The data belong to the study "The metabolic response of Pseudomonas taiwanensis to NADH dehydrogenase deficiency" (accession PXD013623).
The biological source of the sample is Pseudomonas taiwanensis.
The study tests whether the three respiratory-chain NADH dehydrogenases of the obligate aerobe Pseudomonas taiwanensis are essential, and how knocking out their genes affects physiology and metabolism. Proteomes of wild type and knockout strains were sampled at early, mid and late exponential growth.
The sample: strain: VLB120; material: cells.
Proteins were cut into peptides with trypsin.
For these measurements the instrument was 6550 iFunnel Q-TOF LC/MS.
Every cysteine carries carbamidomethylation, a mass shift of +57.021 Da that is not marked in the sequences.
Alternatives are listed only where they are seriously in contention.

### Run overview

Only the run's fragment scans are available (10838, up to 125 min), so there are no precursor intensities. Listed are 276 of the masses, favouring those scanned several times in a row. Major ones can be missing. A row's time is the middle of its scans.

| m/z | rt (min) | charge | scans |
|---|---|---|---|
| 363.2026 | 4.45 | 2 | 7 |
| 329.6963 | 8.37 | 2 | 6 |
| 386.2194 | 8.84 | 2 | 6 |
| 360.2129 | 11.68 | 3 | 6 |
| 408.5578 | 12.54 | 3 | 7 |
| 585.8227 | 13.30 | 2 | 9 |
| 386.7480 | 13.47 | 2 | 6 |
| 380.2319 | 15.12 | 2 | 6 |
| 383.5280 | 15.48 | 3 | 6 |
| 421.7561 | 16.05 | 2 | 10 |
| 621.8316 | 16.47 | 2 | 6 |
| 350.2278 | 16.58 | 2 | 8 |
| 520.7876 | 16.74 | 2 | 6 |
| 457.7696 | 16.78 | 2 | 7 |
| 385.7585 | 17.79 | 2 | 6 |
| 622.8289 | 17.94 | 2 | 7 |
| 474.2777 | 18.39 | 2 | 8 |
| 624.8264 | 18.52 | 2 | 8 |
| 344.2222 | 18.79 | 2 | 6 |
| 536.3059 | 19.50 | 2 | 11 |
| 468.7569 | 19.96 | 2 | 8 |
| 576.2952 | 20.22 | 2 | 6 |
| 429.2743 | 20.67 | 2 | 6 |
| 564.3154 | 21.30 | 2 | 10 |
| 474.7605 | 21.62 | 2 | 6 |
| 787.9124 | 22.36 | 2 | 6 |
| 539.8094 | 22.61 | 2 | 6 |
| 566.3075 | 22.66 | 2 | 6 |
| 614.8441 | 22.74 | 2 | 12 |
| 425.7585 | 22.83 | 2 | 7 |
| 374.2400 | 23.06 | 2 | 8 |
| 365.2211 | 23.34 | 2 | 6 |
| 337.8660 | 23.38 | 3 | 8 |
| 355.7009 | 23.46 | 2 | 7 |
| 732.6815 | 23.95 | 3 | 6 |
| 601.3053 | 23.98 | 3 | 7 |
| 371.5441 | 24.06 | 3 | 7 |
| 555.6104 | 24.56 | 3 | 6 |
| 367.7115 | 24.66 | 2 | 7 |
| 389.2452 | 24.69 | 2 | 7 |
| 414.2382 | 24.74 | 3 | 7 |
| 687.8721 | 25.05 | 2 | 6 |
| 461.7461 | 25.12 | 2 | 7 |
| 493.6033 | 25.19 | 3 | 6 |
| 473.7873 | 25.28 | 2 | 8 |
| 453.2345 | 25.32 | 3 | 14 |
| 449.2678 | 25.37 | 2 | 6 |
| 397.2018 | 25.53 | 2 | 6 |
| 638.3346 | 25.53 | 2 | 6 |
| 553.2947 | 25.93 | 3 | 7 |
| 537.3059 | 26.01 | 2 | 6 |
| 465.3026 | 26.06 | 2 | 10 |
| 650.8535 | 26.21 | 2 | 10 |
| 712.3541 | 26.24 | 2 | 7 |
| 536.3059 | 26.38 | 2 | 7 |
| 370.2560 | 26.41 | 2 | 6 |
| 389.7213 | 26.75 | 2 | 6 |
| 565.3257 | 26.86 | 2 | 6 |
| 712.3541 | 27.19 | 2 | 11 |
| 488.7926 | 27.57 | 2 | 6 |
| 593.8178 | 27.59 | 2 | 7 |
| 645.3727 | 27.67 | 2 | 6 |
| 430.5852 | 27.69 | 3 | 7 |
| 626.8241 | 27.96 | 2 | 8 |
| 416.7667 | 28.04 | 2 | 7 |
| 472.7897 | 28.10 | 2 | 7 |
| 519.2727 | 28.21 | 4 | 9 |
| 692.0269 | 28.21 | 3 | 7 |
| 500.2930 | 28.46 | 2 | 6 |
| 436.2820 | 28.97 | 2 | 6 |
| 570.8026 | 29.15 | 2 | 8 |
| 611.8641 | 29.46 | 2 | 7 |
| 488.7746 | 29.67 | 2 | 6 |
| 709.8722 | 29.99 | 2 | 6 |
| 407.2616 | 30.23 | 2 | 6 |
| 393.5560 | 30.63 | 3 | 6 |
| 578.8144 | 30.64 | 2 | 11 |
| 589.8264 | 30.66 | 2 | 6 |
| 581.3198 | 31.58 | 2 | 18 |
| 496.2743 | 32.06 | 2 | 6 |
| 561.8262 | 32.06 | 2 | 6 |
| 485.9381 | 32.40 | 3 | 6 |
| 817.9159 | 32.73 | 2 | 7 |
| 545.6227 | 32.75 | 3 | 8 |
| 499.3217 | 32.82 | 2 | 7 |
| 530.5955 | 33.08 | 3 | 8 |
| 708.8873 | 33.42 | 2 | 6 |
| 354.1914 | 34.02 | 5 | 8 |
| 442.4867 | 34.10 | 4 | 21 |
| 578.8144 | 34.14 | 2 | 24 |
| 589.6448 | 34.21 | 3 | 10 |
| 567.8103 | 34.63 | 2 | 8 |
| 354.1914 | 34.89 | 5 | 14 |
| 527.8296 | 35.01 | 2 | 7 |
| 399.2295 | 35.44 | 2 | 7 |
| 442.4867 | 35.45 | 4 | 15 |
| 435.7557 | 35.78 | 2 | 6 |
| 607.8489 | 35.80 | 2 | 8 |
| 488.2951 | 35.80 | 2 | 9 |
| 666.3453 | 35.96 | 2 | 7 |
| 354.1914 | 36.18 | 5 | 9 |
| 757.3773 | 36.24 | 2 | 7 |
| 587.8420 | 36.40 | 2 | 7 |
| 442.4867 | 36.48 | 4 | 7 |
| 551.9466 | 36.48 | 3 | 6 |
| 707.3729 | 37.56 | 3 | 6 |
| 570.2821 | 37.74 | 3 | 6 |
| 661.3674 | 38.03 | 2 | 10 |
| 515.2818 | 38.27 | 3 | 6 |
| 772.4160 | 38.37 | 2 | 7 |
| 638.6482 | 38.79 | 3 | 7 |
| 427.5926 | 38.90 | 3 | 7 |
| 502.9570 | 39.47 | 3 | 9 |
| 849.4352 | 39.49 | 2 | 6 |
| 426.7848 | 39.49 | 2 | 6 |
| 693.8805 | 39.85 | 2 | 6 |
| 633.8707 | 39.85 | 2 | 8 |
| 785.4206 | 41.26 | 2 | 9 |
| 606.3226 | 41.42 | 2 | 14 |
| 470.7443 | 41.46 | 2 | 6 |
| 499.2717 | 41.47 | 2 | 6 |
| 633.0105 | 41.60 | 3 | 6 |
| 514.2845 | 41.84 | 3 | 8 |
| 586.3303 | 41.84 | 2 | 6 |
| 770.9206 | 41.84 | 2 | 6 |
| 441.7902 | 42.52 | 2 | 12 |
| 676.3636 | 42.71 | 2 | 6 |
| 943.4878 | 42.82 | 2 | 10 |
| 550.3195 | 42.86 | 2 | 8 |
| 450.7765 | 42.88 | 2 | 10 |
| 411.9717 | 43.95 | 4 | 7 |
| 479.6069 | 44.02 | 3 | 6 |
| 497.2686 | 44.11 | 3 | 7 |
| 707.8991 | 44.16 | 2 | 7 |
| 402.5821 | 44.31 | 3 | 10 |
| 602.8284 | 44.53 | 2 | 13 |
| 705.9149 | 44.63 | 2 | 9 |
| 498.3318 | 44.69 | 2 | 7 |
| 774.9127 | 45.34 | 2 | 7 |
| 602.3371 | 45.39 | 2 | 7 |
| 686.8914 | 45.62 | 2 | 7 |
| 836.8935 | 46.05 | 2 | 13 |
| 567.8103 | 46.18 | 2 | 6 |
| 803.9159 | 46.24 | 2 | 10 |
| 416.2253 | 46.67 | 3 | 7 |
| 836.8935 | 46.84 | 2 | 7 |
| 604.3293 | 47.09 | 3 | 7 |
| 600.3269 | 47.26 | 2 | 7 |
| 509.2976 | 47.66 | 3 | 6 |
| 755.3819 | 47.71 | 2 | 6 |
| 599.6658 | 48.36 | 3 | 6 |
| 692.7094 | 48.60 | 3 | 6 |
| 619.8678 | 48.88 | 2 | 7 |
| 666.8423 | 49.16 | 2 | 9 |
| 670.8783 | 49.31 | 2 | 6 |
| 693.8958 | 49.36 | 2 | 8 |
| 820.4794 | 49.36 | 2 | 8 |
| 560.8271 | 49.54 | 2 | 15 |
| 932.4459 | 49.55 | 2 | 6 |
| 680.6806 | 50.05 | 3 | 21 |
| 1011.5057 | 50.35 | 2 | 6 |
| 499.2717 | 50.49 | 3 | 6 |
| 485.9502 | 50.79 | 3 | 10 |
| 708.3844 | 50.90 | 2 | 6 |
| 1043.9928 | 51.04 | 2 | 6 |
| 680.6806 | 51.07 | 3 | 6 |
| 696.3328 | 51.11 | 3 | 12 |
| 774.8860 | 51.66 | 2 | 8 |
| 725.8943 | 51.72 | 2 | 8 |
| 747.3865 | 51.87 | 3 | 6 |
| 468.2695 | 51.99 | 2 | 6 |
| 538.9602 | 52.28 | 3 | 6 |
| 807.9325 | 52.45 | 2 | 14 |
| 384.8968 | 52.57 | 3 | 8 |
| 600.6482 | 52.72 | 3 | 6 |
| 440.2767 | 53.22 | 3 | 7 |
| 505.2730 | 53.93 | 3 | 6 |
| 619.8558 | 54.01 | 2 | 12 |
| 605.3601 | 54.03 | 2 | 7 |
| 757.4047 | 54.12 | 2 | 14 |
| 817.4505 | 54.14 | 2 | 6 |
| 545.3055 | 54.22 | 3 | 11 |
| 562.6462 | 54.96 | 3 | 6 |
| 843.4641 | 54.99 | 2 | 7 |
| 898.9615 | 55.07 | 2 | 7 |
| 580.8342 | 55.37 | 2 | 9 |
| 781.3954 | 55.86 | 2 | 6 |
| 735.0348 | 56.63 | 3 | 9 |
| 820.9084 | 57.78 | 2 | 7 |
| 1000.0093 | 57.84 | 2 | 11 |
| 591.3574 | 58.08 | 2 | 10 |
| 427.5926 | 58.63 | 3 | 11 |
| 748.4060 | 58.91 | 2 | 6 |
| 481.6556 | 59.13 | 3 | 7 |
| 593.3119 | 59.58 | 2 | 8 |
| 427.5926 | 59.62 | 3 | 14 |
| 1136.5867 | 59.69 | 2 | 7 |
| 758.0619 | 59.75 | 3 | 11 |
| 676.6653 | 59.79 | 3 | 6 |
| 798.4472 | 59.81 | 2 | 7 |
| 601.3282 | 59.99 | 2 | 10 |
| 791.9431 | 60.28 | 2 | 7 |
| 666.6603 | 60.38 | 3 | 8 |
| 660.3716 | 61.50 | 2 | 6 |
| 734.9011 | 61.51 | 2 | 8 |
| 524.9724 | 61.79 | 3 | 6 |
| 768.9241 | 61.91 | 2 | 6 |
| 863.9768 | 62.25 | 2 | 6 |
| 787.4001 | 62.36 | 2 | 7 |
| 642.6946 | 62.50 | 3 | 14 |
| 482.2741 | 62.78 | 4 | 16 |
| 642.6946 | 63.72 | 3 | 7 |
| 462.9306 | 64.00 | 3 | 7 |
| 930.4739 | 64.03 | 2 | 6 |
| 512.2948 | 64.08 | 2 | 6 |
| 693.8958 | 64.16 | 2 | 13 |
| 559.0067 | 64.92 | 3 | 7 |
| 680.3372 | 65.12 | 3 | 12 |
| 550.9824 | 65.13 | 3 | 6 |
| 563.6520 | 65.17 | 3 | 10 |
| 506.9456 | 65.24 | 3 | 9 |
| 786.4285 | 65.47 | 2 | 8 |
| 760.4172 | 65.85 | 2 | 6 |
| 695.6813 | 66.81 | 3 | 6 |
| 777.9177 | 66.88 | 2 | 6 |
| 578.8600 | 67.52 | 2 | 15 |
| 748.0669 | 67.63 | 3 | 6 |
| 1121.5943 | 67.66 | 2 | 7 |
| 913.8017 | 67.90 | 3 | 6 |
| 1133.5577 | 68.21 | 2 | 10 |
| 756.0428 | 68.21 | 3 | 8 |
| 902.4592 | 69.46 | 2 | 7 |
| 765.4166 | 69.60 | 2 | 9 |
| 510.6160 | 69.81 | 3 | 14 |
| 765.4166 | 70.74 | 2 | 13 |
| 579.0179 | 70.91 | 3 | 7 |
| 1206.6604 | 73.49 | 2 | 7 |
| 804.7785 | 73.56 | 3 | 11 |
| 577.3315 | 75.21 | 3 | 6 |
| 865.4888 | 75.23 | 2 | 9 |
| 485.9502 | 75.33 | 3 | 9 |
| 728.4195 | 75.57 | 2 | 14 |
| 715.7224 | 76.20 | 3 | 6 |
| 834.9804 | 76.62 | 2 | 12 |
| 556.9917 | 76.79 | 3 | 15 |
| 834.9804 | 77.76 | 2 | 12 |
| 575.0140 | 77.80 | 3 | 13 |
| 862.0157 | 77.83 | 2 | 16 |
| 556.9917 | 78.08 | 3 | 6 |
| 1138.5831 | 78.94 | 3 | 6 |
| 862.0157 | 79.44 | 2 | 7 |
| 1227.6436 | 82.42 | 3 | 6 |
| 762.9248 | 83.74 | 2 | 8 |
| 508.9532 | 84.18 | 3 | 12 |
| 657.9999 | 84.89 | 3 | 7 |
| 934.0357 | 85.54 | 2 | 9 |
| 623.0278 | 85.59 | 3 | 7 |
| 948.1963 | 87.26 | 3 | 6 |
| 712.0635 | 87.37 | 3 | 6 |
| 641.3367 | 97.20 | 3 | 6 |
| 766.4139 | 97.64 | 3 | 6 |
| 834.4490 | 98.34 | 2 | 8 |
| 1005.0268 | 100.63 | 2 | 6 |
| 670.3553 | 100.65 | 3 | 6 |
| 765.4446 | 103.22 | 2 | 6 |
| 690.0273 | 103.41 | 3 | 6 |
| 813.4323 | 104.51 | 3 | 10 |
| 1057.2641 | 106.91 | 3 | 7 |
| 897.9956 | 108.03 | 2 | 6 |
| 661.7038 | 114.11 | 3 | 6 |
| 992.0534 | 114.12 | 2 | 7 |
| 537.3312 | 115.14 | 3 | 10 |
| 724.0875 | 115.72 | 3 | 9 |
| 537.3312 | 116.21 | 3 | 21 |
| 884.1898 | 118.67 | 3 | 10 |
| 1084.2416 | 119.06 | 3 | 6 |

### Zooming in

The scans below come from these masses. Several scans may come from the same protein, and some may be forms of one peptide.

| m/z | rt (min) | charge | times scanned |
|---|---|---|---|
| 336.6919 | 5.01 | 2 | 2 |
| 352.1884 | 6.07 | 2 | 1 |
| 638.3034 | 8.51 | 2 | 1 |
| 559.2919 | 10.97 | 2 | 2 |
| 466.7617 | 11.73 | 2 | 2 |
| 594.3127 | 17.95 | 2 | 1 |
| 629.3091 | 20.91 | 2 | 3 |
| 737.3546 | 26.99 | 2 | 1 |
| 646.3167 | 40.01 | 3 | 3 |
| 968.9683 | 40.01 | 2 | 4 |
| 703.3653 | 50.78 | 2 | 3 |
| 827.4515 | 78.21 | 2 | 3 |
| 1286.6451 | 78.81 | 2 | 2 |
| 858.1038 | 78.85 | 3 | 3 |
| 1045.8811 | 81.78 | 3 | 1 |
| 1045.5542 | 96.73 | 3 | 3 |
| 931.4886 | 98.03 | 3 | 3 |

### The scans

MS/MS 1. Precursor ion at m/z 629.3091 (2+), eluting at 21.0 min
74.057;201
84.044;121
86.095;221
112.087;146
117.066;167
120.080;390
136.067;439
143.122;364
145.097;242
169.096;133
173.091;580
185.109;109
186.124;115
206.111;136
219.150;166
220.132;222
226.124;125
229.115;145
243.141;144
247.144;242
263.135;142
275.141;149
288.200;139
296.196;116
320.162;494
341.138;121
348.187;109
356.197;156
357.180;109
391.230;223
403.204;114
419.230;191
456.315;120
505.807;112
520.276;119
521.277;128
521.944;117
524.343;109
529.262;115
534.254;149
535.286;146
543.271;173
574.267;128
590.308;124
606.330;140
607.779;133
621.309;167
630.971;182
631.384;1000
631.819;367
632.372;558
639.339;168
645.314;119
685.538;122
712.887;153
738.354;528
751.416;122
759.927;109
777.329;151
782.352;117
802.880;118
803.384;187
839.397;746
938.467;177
Peak annotations: y(8) (738.354) | y(9) +T (839.397) | y(10) +V (938.467) | y(11)(2+) +F (543.271) | b(2) +TA (173.091) | b(3) +F (320.162) | b(4) +V (419.230) | b(5) +T (520.276) | a(2) (145.097) | a(4) (391.230) | imm R-NH3 (112.087) | imm F (120.080)
Suggested sequence: TAFVTGASSGFGR (strong, 90%)
From: SDR family NAD(P)-dependent oxidoreductase (HU747_23025, A0ABR6VD99)

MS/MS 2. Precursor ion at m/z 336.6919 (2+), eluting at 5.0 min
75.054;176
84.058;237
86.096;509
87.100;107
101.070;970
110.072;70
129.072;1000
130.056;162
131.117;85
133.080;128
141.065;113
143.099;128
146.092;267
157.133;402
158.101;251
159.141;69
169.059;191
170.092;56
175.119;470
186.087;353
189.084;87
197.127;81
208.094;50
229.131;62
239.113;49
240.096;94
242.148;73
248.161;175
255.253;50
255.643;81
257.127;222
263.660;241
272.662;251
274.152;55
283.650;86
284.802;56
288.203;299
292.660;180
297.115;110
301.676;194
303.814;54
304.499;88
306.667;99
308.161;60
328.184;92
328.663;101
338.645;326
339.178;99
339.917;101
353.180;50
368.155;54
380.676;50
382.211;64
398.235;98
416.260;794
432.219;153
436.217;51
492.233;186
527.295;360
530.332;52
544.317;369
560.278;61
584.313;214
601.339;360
Peak annotations: y(1) +R (175.119) | y(4) +AIG (416.260) | y(5) +Q (544.317) | y(5)(2+) (272.662) | y(6) +G (601.339) | b(3) +AGQ (257.127) | y(5)-NH3 (527.295) | y(6)-NH3 (584.313) | y(6)-NH3(2+) (292.660) | b(3)-H2O (239.113) | b(3)-NH3 (240.096) | a(2) (101.070) | a(3) (229.131) | precursor-NH3(2+) (328.184) | internal GQ (186.087) | internal AIG (242.148) | imm L/I (86.096) | imm L/I iso1 (87.100)
Suggested sequence: AGQAIGR (strong, 85%)
From: GNAT family N-acetyltransferase (HU747_09590, A0ABR6V5S0)

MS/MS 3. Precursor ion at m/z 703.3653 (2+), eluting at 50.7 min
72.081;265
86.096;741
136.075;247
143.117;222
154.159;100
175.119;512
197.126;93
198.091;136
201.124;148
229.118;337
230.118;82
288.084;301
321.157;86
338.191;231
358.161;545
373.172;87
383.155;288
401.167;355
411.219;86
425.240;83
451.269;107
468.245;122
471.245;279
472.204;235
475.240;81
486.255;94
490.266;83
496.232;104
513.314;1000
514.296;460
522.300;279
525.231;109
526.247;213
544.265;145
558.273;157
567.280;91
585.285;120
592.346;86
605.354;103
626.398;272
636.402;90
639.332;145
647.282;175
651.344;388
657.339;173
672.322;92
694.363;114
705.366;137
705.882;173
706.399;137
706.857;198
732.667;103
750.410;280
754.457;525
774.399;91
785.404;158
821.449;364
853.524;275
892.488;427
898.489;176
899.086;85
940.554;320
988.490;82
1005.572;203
Peak annotations: y(1) +R (175.119) | y(3) +LY (451.269) | y(4) +A (522.300) | y(5) +E (651.344) | y(6) +V (750.410) | y(7) +A (821.449) | y(8) +A (892.488) | y(9) +L (1005.572) | b(2) +LN(deam) (229.118) | b(4) +GD (401.167) | b(6) +LA (585.285) | y(2)-NH3 (321.157) | b(4)-H2O (383.155) | b(5)-H2O (496.232) | b(6)-H2O (567.280) | a(2) (201.124) | a(4) (373.172) | precursor-H2O(2+) (694.363) | internal N(deam)GD (288.084) | imm V (72.081) | imm L/I (86.096) | imm Y (136.075)
Suggested sequence: LN(deam)GDLAAVEALYR (very strong, 99%)
From: SDR family NAD(P)-dependent oxidoreductase (HU747_23025, A0ABR6VD99)

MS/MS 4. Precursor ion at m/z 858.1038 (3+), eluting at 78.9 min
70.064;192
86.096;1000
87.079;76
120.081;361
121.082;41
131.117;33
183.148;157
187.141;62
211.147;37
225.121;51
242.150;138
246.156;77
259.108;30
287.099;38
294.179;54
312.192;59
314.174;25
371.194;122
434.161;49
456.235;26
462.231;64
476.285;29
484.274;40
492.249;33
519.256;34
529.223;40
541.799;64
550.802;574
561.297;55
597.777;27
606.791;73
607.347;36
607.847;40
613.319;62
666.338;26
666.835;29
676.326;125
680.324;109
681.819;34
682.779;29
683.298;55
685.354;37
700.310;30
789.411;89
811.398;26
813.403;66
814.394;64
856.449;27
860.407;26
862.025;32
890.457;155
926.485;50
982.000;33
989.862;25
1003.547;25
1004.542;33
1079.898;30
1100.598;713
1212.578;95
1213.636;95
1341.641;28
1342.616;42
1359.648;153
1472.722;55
Peak annotations: y(2) +AR (246.156) | y(4) +TD (462.231) | y(5) +V (561.297) | y(6) +D (676.326) | y(7) +L (789.411) | y(8) +T (890.457) | y(9) +L (1003.547) | y(10) +P (1100.598) | y(10)(2+) (550.802) | y(11)(2+) +I (607.347) | b(2) +LQ (242.150) | b(3) +E (371.194) | b(4) +L (484.274) | b(5) +E (613.319) | b(7) +AE (813.403) | b(8) +L (926.485) | b(11) +GDN (1212.578) | b(12) +F (1359.648) | b(13) +I (1472.722) | y(10)-H2O(2+) (541.799) | b(2)-NH3 (225.121) | b(6)-H2O (666.338) | b(12)-H2O (1341.641) | b(12)-NH3 (1342.616) | internal IP-CO (183.148) | internal IP (211.147) | internal GDN (287.099) | internal PLT-H2O (294.179) | internal PLT (312.192) | internal LEA (314.174) | imm P (70.064) | imm L/I (86.096) | imm F (120.081) | y(11)(2+) iso1 (607.847)
Suggested sequence: LQELEAELGDNFIPLTLDVTDAR (very strong, 99%)
From: SDR family NAD(P)-dependent oxidoreductase (HU747_23025, A0ABR6VD99)

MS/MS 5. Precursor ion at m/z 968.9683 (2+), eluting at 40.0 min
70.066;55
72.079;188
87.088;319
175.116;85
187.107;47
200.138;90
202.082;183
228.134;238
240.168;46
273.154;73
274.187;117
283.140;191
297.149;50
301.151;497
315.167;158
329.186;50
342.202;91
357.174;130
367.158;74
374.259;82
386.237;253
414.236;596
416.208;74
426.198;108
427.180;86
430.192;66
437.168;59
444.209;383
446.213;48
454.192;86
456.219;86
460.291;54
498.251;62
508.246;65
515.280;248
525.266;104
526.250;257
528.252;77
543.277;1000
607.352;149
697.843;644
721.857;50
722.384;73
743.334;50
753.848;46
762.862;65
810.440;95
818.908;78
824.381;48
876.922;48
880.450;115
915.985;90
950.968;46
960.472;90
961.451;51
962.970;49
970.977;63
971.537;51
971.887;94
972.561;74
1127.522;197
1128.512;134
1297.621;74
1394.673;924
Peak annotations: y(1) +R (175.116) | y(2) +V (274.187) | y(4) +SV (460.291) | y(5) +F (607.352) | y(6) +D (722.384) | y(8) +GT (880.450) | y(10) +CS (1127.522) | y(12) +GL (1297.621) | y(13) +P (1394.673) | y(13)(2+) (697.843) | y(15)(2+) +IE (818.908) | b(2) +VS (187.107) | b(3) +N (301.151) | b(4) +I (414.236) | b(5) +E (543.277) | b(8) +PGL (810.440) | y(14)-NH3(2+) (753.848) | b(3)-H2O (283.140) | b(5)-H2O (525.266) | b(5)-NH3 (526.250) | a(3) (273.154) | a(4) (386.237) | a(5) (515.280) | precursor-NH3(2+) (960.472) | internal NI-CO (200.138) | internal SN (202.082) | internal NI (228.134) | internal SNI (315.167) | internal NIE (357.174) | internal SNIE (444.209) | imm P (70.066) | imm V (72.079)
Suggested sequence: VSNIEPGLCSGTDFSVVR (very strong, 99%)
From: SDR family NAD(P)-dependent oxidoreductase (HU747_23025, A0ABR6VD99)

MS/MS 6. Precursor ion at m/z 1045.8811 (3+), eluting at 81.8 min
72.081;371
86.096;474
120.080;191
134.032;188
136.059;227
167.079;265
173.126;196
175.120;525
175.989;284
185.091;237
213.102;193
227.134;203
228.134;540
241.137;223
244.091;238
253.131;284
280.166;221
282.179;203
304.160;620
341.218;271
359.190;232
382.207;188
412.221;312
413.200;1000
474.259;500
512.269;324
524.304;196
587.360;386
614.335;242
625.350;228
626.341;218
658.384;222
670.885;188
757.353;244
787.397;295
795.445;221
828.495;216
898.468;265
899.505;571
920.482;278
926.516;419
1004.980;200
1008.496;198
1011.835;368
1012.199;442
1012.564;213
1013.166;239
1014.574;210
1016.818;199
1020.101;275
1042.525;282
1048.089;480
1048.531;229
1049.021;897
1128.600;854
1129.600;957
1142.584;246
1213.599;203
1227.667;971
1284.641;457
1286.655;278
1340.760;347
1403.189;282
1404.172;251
Peak annotations: y(1) +R (175.120) | y(2) +E (304.160) | y(4) +GI (474.259) | y(5) +L (587.360) | y(6) +A (658.384) | y(8) +GL (828.495) | y(10) +N(deam)A (1014.574) | y(11) +N (1128.600) | y(12) +V (1227.667) | y(12)(2+) (614.335) | y(13) +L (1340.760) | y(13)(2+) (670.885) | y(18)(2+) (926.516) | b(4) (359.190) | b(11) (1142.584) | b(12) +A (1213.599) | b(13) +A (1284.641) | b(5)-H2O (412.221) | a(2) (173.126) | internal N(deam)AG (244.091) | internal PSID (413.200) | internal PSIDV (512.269) | imm V (72.081) | imm L/I (86.096) | y(11) iso1 (1129.600)
Suggested sequence: SIASAVEQINEAAPSIDVLVNN(deam)AGLALGIER (moderate, 75%) / SIASAVEQINEAAPSIDVLVN(deam)NAGLALGIER (very weak, 15%)
From: SDR family NAD(P)-dependent oxidoreductase (HU747_23025, A0ABR6VD99)

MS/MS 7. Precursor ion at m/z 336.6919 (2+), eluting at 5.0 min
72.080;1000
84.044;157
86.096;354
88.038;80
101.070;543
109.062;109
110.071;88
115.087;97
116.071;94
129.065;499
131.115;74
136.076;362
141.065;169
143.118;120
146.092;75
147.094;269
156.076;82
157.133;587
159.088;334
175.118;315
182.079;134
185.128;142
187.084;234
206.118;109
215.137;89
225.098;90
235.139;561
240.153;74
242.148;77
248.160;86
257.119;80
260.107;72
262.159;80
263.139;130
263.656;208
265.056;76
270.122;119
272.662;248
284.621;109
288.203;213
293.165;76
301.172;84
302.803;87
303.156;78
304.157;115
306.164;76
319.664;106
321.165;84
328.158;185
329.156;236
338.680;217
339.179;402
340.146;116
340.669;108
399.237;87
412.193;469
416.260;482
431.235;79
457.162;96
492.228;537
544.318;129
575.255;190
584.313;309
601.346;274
The same precursor as scan 2 and at about the same time. The peaks in common include scan 2's b(3), y(1), y(4), y(5), y(5)(2+) and y(6).
Peak annotations: y(1) +R (175.118) | y(4) +AIG (416.260) | y(5) +Q (544.318) | y(5)(2+) (272.662) | y(6) +G (601.346) | y(6)(2+) (301.172) | b(2) +AG (129.065) | b(3) +Q (257.119) | b(4) +A (328.158) | y(4)-NH3 (399.237) | y(6)-NH3 (584.313) | a(2) (101.070) | internal AIG (242.148) | imm Q-NH3 (84.044) | imm L/I (86.096)
Suggested sequence: AGQAIGR (strong, 95%)
From: GNAT family N-acetyltransferase (HU747_09590, A0ABR6V5S0)

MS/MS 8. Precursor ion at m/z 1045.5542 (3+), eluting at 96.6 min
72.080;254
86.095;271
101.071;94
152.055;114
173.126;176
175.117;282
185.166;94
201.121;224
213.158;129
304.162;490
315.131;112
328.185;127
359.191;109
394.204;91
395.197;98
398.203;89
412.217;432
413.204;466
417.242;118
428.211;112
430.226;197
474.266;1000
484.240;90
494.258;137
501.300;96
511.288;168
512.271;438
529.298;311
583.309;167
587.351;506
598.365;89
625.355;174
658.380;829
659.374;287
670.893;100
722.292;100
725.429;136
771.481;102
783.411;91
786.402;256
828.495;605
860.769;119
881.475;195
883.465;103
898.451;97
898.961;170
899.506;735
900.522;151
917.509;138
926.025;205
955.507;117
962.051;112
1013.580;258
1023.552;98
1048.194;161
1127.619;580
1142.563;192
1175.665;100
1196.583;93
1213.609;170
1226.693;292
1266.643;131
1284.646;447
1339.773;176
Peak annotations: y(1) +R (175.117) | y(2) +E (304.162) | y(3) +I (417.242) | y(4) +G (474.266) | y(5) +L (587.351) | y(6) +A (658.380) | y(7) +L (771.481) | y(8) +G (828.495) | y(10) +NA (1013.580) | y(11) +N (1127.619) | y(12) +V (1226.693) | y(13) +L (1339.773) | y(18)(2+) (926.025) | b(2) +SI (201.121) | b(4) +AS (359.191) | b(5) +A (430.226) | b(6) +V (529.298) | b(8) +EQ (786.402) | b(11) +INE (1142.563) | b(12) +A (1213.609) | b(13) +A (1284.646) | y(18)-NH3(2+) (917.509) | b(5)-H2O (412.217) | b(6)-H2O (511.288) | b(9)-H2O (881.475) | b(12)-NH3 (1196.583) | b(13)-H2O (1266.643) | a(2) (173.126) | a(6) (501.300) | internal VL-CO (185.166) | internal VL (213.158) | internal NEA (315.131) | internal IDV (328.185) | internal PSID (413.204) | internal AVEQ (428.211) | internal PSIDV (512.271) | internal PSIDVL (625.355) | imm V (72.080) | imm L/I (86.095) | imm Q (101.071)
Suggested sequence: SIASAVEQINEAAPSIDVLVNNAGLALGIER (very strong, 99%)
From: SDR family NAD(P)-dependent oxidoreductase (HU747_23025, A0ABR6VD99)

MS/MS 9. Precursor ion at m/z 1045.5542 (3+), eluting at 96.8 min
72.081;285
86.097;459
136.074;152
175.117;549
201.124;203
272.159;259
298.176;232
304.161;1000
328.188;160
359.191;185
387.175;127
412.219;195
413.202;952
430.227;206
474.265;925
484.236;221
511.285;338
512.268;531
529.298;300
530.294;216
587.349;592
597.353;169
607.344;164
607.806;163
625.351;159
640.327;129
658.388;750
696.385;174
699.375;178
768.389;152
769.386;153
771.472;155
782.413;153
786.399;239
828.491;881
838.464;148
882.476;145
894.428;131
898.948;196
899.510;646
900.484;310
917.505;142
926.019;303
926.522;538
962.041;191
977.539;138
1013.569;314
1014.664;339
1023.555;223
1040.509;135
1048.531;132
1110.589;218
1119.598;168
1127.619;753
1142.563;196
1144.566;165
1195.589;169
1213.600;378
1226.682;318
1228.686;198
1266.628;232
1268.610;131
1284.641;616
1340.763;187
Same precursor as scan 8 and at about the same time. Shared peaks include that scan's y(5), y(6), y(7), y(8), y(10), y(11), y(12) and y(18)(2+).
Peak annotations: y(1) +R (175.117) | y(2) +E (304.161) | y(4) +GI (474.265) | y(5) +L (587.349) | y(6) +A (658.388) | y(7) +L (771.472) | y(8) +G (828.491) | y(10) +NA (1013.569) | y(11) +N (1127.619) | y(12) +V (1226.682) | y(18)(2+) (926.019) | b(2) +SI (201.124) | b(3) +A (272.159) | b(4) +S (359.191) | b(5) +A (430.227) | b(6) +V (529.298) | b(8) +EQ (786.399) | b(11) +INE (1142.563) | b(12) +A (1213.600) | b(13) +A (1284.641) | y(11)-NH3 (1110.589) | y(18)-NH3(2+) (917.505) | b(5)-H2O (412.219) | b(6)-H2O (511.285) | b(7)-H2O (640.327) | b(8)-H2O (768.389) | b(12)-H2O (1195.589) | b(13)-H2O (1266.628) | internal PSI (298.176) | internal IDV (328.188) | internal PSID (413.202) | internal PSIDV (512.268) | internal PSIDVL (625.351) | imm V (72.081) | imm L/I (86.097) | y(18)(2+) iso1 (926.522)
Suggested sequence: SIASAVEQINEAAPSIDVLVNNAGLALGIER (very strong, 99%)
From: SDR family NAD(P)-dependent oxidoreductase (HU747_23025, A0ABR6VD99)

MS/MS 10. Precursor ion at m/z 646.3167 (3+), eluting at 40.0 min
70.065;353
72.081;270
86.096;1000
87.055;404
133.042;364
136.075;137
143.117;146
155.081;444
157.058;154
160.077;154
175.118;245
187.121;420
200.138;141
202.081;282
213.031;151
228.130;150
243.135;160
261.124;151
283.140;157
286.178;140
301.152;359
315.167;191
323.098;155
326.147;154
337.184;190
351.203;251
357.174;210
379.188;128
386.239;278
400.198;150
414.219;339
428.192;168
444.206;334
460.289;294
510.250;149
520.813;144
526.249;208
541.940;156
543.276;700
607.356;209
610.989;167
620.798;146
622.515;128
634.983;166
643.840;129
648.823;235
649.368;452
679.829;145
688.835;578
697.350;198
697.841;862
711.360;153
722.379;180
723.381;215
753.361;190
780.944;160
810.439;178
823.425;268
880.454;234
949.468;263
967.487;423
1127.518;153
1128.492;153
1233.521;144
Same neutral mass as scan 5, at another charge and at about the same time. Shared peaks include that scan's b(8), y(1), y(4), y(5), y(6), y(8), y(10) and y(13)(2+).
Peak annotations: y(1) +R (175.118) | y(4) +SVV (460.289) | y(5) +F (607.356) | y(6) +D (722.379) | y(7) +T (823.425) | y(8) +G (880.454) | y(9) +S (967.487) | y(10) +C (1127.518) | y(11)(2+) +L (620.798) | y(13)(2+) +PG (697.841) | b(3) +VSN (301.152) | b(5) +IE (543.276) | b(7) +PG (697.350) | b(8) +L (810.439) | y(9)-H2O (949.468) | y(13)-H2O(2+) (688.835) | y(14)-H2O(2+) (753.361) | b(3)-H2O (283.140) | b(5)-NH3 (526.249) | internal PG (155.081) | internal SN (202.081) | internal IE (243.135) | internal SVV (286.178) | internal SNI (315.167) | internal NIE (357.174) | internal SNIE (444.206) | imm P (70.065) | imm V (72.081) | imm L/I (86.096) | imm N (87.055) | imm C(cam) (133.042)
Suggested sequence: VSNIEPGLCSGTDFSVVR (very strong, 99%)
From: SDR family NAD(P)-dependent oxidoreductase (HU747_23025, A0ABR6VD99)

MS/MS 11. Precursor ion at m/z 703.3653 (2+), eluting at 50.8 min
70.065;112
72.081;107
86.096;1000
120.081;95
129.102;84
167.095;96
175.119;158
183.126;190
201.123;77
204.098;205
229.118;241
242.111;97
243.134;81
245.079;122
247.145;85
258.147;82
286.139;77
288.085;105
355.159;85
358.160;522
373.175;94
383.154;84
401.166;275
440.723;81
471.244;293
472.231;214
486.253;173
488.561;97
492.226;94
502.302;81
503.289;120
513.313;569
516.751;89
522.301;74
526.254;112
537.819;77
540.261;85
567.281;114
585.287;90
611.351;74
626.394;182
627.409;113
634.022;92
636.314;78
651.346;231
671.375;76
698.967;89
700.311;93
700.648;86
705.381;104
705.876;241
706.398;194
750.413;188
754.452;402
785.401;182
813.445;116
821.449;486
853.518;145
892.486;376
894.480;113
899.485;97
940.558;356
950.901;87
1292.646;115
Same precursor as scan 3 and at about the same time. Recurring here: scan 3's b(4), b(6), y(1), y(4), y(5), y(6), y(7) and y(8).
Peak annotations: y(1) +R (175.119) | y(4) +ALY (522.301) | y(5) +E (651.346) | y(6) +V (750.413) | y(7) +A (821.449) | y(8) +A (892.486) | y(9)(2+) +L (503.289) | y(12) +N(deam)GD (1292.646) | b(2) +LN(deam) (229.118) | b(3) +G (286.139) | b(4) +D (401.166) | b(6) +LA (585.287) | b(4)-H2O (383.154) | b(6)-H2O (567.281) | a(2) (201.123) | a(3) (258.147) | internal N(deam)GD (288.085) | imm V (72.081) | imm L/I (86.096)
Suggested sequence: LN(deam)GDLAAVEALYR (very strong, 99%)
From: SDR family NAD(P)-dependent oxidoreductase (HU747_23025, A0ABR6VD99)

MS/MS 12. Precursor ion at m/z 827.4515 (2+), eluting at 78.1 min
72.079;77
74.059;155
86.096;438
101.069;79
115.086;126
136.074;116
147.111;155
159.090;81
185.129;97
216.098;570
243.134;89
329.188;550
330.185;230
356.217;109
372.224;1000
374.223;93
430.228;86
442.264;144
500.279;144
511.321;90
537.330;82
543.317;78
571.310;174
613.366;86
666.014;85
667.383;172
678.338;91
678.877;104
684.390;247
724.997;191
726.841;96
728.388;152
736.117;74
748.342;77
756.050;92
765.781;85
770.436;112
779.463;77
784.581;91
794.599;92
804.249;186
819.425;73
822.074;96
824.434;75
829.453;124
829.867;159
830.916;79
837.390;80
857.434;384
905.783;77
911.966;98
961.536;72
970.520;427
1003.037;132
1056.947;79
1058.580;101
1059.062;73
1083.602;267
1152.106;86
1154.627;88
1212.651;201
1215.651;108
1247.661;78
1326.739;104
Peak annotations: nothing assigned
Suggested sequence: not identified

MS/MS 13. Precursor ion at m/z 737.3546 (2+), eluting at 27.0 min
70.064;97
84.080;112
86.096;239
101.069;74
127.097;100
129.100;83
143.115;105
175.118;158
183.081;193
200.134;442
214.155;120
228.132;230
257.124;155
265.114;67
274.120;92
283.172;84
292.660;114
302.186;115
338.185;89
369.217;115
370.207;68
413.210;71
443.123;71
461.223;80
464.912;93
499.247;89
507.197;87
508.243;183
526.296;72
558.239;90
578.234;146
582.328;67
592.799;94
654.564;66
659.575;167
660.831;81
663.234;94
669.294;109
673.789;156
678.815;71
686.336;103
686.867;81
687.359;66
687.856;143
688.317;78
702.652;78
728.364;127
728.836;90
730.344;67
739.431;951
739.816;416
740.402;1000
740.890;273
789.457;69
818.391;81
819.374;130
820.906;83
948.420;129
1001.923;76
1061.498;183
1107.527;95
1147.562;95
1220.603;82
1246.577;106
Peak annotations: y(1) +R (175.118) | y(4) +GCD (507.197) | y(5) +A (578.234) | y(7) +QL (819.374) | y(8) +E (948.420) | y(9) +I (1061.498) | y(11) +GQ (1246.577) | b(2) +NI (228.132) | b(4) +GQ (413.210) | b(5) +I (526.296) | precursor-NH3(2+) (728.836) | imm L/I (86.096) | imm Q (101.069)
Suggested sequence: NIGQIEQLAGCDR (very strong, 99%)
From: Transaldolase (tal, A0A7L9GA55)

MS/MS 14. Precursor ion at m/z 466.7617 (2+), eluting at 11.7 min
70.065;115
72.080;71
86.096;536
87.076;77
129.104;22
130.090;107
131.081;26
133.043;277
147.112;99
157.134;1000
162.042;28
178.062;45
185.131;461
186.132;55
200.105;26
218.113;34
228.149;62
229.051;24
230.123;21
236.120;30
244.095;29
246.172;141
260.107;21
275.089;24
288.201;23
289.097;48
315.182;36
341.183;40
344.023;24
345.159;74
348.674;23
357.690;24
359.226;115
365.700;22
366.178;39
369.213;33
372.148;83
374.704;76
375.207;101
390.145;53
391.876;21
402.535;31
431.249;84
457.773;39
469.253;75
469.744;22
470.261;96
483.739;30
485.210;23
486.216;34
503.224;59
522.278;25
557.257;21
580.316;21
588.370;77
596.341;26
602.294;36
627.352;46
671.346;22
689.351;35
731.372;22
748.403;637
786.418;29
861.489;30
Peak annotations: y(1) +K (147.112) | y(5) (588.370) | y(6) +C (748.403) | y(6)(2+) (374.704) | y(7) +I (861.489) | y(7)(2+) (431.249) | b(2) +AI (185.131) | b(3) +C (345.159) | b(7) (786.418) | y(6)-NH3 (731.372) | y(6)-H2O(2+) (365.700) | a(2) (157.134) | internal CQ (289.097) | internal CQT (390.145) | internal ICQT (503.224) | imm V (72.080) | imm L/I (86.096) | imm C(cam) (133.043)
Suggested sequence: AICQTLVK (moderate, 75%)
From: SDR family NAD(P)-dependent oxidoreductase (HU747_23025, A0ABR6VD99), if the peptide is right

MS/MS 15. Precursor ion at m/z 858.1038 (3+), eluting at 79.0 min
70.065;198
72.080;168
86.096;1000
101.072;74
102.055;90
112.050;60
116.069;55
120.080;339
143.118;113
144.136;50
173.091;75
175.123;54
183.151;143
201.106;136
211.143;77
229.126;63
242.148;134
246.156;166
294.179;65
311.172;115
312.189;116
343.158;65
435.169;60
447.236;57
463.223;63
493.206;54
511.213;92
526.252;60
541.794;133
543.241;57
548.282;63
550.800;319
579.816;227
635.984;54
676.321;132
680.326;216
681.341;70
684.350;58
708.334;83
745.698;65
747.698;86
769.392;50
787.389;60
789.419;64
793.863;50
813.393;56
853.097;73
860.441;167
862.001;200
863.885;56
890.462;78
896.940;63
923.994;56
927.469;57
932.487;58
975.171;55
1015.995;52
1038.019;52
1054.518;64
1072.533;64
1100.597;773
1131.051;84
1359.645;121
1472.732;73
The same precursor as scan 4 and at about the same time. The peaks in common include that scan's b(12), b(13), y(2), y(6), y(7), y(8), y(10) and y(10)(2+).
Peak annotations: y(2) +AR (246.156) | y(6) (676.321) | y(7) +L (789.419) | y(8) +T (890.462) | y(10) +PL (1100.597) | y(10)(2+) (550.800) | b(2) +LQ (242.148) | b(6) (684.350) | b(7) +E (813.393) | b(12) (1359.645) | b(13) +I (1472.732) | y(2)-NH3 (229.126) | y(10)-H2O(2+) (541.794) | internal IP-CO (183.151) | internal IP (211.143) | internal PLT-H2O (294.179) | internal PLT (312.189) | imm P (70.065) | imm V (72.080) | imm L/I (86.096) | imm Q (101.072) | imm E (102.055) | imm F (120.080)
Suggested sequence: LQELEAELGDNFIPLTLDVTDAR (strong, 90%)
From: SDR family NAD(P)-dependent oxidoreductase (HU747_23025, A0ABR6VD99)

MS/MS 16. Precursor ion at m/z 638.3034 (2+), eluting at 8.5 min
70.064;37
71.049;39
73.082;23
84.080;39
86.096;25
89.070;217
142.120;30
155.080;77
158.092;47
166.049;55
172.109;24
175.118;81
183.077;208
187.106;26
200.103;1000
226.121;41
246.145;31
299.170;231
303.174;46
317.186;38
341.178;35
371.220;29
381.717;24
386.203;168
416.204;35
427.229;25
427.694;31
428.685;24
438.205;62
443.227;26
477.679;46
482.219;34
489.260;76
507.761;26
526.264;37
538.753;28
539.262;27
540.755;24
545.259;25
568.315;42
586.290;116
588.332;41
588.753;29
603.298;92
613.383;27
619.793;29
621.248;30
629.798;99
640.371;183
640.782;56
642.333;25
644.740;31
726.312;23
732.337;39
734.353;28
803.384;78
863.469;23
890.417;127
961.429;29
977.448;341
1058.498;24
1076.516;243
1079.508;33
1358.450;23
Peak annotations: y(1) +R (175.118) | y(2) +Q (303.174) | y(3) +W (489.260) | y(4) +N (603.298) | y(5) +E (732.337) | y(6) +A (803.384) | y(7) +S (890.417) | y(8) +S (977.448) | y(9) +V (1076.516) | y(9)(2+) (538.753) | b(2) +AQ (200.103) | b(3) +V (299.170) | b(4) +S (386.203) | y(1)-NH3 (158.092) | y(9)-H2O (1058.498) | b(2)-NH3 (183.077) | b(6)-H2O (526.264) | a(2) (172.109) | precursor-NH3(2+) (629.798) | internal VS (187.106)
Suggested sequence: AQVSSAENWQR (very strong, 99%)
From: SDR family NAD(P)-dependent oxidoreductase (HU747_23025, A0ABR6VD99)

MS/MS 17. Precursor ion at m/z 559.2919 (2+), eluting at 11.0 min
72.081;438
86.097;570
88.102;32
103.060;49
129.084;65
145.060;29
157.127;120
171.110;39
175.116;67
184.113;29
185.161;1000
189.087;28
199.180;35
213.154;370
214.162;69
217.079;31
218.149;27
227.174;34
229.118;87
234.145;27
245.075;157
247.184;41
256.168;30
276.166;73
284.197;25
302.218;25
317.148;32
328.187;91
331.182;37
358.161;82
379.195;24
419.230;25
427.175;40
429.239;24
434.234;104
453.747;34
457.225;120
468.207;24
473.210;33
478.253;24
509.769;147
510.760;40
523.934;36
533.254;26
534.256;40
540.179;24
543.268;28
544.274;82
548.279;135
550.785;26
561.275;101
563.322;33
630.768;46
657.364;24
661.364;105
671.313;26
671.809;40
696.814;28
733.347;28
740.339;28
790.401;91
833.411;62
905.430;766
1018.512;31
Peak annotations: nothing assigned
Suggested sequence: no confident match

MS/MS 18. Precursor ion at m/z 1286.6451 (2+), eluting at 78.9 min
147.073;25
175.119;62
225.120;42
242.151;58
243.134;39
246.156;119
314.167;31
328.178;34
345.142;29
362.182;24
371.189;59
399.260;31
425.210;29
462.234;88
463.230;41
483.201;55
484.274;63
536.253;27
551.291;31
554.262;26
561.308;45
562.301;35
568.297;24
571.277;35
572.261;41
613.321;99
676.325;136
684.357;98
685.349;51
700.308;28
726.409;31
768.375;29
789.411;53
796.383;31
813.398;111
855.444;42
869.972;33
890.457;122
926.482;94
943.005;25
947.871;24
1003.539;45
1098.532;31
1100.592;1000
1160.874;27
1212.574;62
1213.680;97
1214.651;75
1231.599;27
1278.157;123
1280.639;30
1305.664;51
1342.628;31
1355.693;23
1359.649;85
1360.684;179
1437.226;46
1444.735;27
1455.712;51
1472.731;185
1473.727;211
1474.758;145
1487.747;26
Same neutral mass as scan 4, in a different charge state and at about the same time. Shared peaks include that scan's b(13), y(2), y(4), y(6), y(7), y(8), y(9) and y(10).
Peak annotations: y(1) +R (175.119) | y(2) +A (246.156) | y(4) +TD (462.234) | y(6) +DV (676.325) | y(7) +L (789.411) | y(8) +T (890.457) | y(9) +L (1003.539) | y(10) +P (1100.592) | y(11) +I (1213.680) | b(2) +LQ (242.151) | b(3) +E (371.189) | b(4) +L (484.274) | b(5) +E (613.321) | b(6) +A (684.357) | b(7) +E (813.398) | b(8) +L (926.482) | b(10) +GD (1098.532) | b(11) +N (1212.574) | b(12) +F (1359.649) | b(13) +I (1472.731) | b(2)-NH3 (225.120) | b(12)-NH3 (1342.628) | b(13)-NH3 (1455.712) | a(13) (1444.735) | precursor-NH3(2+) (1278.157) | internal EL (243.134) | b(13) iso1 (1473.727)
Suggested sequence: LQELEAELGDNFIPLTLDVTDAR (very strong, 99%)
From: SDR family NAD(P)-dependent oxidoreductase (HU747_23025, A0ABR6VD99)

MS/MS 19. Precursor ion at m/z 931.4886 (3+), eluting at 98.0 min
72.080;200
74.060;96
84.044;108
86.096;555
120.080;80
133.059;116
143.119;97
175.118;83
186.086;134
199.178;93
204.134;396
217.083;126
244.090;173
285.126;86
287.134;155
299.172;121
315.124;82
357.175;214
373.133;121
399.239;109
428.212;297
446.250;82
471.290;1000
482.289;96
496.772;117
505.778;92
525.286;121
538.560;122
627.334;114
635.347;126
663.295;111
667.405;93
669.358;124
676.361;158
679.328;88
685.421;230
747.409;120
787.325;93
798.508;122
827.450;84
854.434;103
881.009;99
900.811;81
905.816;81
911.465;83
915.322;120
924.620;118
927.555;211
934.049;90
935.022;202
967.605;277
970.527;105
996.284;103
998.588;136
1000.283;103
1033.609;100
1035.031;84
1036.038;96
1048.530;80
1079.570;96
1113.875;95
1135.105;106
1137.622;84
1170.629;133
Peak annotations: nothing assigned
Suggested sequence: no peptide assigned

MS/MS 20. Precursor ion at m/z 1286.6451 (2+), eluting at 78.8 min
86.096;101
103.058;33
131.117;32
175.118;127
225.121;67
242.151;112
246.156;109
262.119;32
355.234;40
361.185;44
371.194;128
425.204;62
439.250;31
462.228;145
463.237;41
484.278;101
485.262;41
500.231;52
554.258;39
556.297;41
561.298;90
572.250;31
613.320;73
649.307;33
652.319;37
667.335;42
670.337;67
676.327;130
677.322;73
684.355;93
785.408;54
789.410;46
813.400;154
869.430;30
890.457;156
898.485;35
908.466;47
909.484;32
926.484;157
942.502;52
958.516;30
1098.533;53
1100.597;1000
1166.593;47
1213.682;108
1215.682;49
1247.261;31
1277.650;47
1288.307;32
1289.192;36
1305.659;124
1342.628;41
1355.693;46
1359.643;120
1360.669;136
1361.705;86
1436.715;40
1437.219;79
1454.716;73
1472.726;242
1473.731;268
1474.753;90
Same precursor as scan 18 and at about the same time. The peaks in common include scan 18's y(1), y(2), y(4), y(6), y(7), y(8), y(10) and y(11).
Peak annotations: y(1) +R (175.118) | y(2) +A (246.156) | y(3) +D (361.185) | y(4) +T (462.228) | y(5) +V (561.298) | y(6) +D (676.327) | y(7) +L (789.410) | y(8) +T (890.457) | y(10) +PL (1100.597) | y(11) +I (1213.682) | b(2) +LQ (242.151) | b(3) +E (371.194) | b(4) +L (484.278) | b(5) +E (613.320) | b(6) +A (684.355) | b(7) +E (813.400) | b(8) +L (926.484) | b(10) +GD (1098.533) | b(12) +NF (1359.643) | b(13) +I (1472.726) | b(2)-NH3 (225.121) | b(6)-NH3 (667.335) | b(8)-H2O (908.466) | b(12)-NH3 (1342.628) | b(13)-H2O (1454.716) | a(7) (785.408) | a(8) (898.485) | precursor-H2O(2+) (1277.650) | internal NF (262.119) | imm L/I (86.096) | b(13) iso1 (1473.731)
Suggested sequence: LQELEAELGDNFIPLTLDVTDAR (very strong, 99%)
From: SDR family NAD(P)-dependent oxidoreductase (HU747_23025, A0ABR6VD99)

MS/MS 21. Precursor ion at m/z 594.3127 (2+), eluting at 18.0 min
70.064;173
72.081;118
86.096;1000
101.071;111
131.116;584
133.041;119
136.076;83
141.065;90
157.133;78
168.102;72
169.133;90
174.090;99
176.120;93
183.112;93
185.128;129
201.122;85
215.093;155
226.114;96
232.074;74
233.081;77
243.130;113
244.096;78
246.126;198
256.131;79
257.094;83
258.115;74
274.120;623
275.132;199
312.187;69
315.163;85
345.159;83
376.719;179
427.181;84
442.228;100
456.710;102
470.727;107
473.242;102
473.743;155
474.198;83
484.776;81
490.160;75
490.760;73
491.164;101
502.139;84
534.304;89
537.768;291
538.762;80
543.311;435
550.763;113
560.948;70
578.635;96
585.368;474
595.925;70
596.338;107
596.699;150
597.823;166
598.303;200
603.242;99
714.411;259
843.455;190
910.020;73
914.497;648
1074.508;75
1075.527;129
Peak annotations: y(5) (585.368) | y(6) +E (714.411) | y(7) +E (843.455) | y(8) +A (914.497) | y(9) +C (1074.508) | y(9)(2+) (537.768) | b(2) +IC (274.120) | b(3) +A (345.159) | b(4) +E (474.198) | b(5) +E (603.242) | a(2) (246.126) | internal CA (232.074) | internal AEEP (427.181) | internal CAEE (490.160) | imm P (70.064) | imm V (72.081) | imm L/I (86.096) | imm C(cam) (133.041)
Suggested sequence: ICAEEPTLVR (strong, 90%)
From: 3,4-dihydroxy-2-butanone 4-phosphate synthase (ribB, A0ABR6VEA6)

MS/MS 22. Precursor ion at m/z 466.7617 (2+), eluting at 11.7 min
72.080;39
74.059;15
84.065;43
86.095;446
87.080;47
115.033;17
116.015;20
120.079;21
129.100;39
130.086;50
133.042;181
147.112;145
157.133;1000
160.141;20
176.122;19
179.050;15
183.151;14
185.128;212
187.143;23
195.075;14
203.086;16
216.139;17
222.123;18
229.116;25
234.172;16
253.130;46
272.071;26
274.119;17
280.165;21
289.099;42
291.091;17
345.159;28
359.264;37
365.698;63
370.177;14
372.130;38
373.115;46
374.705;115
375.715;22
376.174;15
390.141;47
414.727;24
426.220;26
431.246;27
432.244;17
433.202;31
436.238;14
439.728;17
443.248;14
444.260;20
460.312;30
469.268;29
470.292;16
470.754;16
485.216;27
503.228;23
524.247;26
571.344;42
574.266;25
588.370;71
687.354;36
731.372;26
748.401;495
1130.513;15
Peak annotations: y(1) +K (147.112) | y(3) +LV (359.264) | y(4) +T (460.312) | y(5) +Q (588.370) | y(6) +C (748.401) | y(6)(2+) (374.705) | y(7)(2+) +I (431.246) | b(2) +AI (185.128) | b(3) +C (345.159) | b(5) +QT (574.266) | b(6) +L (687.354) | y(1)-NH3 (130.086) | y(5)-NH3 (571.344) | y(6)-NH3 (731.372) | y(6)-H2O(2+) (365.698) | a(2) (157.133) | internal CQT-H2O (372.130) | internal CQT (390.141) | internal ICQT (503.228) | imm V (72.080) | imm T (74.059) | imm L/I (86.095) | imm C(cam) (133.042)
Suggested sequence: AICQTLVK (very strong, 99%)
From: SDR family NAD(P)-dependent oxidoreductase (HU747_23025, A0ABR6VD99)

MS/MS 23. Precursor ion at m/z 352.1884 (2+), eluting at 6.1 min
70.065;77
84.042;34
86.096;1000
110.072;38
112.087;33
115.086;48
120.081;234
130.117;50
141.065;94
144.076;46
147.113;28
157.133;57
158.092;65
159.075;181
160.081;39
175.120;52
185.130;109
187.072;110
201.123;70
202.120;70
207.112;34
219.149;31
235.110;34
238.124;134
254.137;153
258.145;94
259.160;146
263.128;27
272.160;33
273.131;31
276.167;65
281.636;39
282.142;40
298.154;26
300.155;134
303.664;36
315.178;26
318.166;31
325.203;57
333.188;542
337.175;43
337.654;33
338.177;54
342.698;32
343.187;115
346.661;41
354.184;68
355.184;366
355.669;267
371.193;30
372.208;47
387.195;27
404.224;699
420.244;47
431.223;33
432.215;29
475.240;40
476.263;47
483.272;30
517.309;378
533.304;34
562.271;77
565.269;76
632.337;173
Peak annotations: y(1) +R (175.120) | y(2) +T (276.167) | y(3) +G (333.188) | y(4) +A (404.224) | y(5) +L (517.309) | y(5)(2+) (259.160) | y(6) +D (632.337) | b(2) +AD (187.072) | b(3) +L (300.155) | b(4) +A (371.193) | y(1)-NH3 (158.092) | y(3)-H2O (315.178) | y(4)-NH3 (387.195) | b(3)-H2O (282.142) | a(2) (159.075) | a(3) (272.160) | precursor-H2O(2+) (343.187) | internal LA-CO (157.133) | internal LA (185.130) | imm L/I (86.096) | imm R-NH3 (112.087) | a(2) iso1 (160.081)
Suggested sequence: ADLAGTR (very strong, 99%)
From: SDR family NAD(P)-dependent oxidoreductase (HU747_23025, A0ABR6VD99)

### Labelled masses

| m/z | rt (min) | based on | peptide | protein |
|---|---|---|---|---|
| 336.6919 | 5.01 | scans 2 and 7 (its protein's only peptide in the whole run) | AGQAIGR | GNAT family N-acetyltransferase (A0ABR6V5S0) (rests on one peptide) |
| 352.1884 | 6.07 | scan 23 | ADLAGTR | SDR family NAD(P)-dependent oxidoreductase (A0ABR6VD99) |
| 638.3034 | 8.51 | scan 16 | AQVSSAENWQR | SDR family NAD(P)-dependent oxidoreductase (A0ABR6VD99) |
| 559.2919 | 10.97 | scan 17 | unknown | - |
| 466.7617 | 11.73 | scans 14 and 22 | AICQTLVK | SDR family NAD(P)-dependent oxidoreductase (A0ABR6VD99) |
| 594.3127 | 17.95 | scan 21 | ICAEEPTLVR | ribB |
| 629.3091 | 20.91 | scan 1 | TAFVTGASSGFGR | SDR family NAD(P)-dependent oxidoreductase (A0ABR6VD99) |
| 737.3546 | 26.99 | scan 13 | NIGQIEQLAGCDR | tal |
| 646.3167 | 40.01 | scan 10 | VSNIEPGLCSGTDFSVVR | SDR family NAD(P)-dependent oxidoreductase (A0ABR6VD99) |
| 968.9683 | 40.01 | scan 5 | VSNIEPGLCSGTDFSVVR | SDR family NAD(P)-dependent oxidoreductase (A0ABR6VD99) |
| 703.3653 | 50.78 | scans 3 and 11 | LN(deam)GDLAAVEALYR | SDR family NAD(P)-dependent oxidoreductase (A0ABR6VD99) |
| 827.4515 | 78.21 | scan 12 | unknown | - |
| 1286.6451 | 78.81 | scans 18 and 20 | LQELEAELGDNFIPLTLDVTDAR | SDR family NAD(P)-dependent oxidoreductase (A0ABR6VD99) |
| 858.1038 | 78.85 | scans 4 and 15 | LQELEAELGDNFIPLTLDVTDAR | SDR family NAD(P)-dependent oxidoreductase (A0ABR6VD99) |
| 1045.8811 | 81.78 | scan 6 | SIASAVEQINEAAPSIDVLVNN(deam)AGLALGIER (site uncertain) | SDR family NAD(P)-dependent oxidoreductase (A0ABR6VD99) |
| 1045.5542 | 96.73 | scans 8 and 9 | SIASAVEQINEAAPSIDVLVNNAGLALGIER | SDR family NAD(P)-dependent oxidoreductase (A0ABR6VD99) |
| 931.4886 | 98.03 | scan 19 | unknown | - |

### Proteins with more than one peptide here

- Scans 1, 3, 4, 5, 6, 8, 9, 10, 11, 15, 16, 18, 20, 22 and 23: 8 peptides of SDR family NAD(P)-dependent oxidoreductase (HU747_23025, A0ABR6VD99). These scans cover residues 3-23, 38-102, 164-170 and 173-203 of its 253 residues. Scan 14 may belong here too.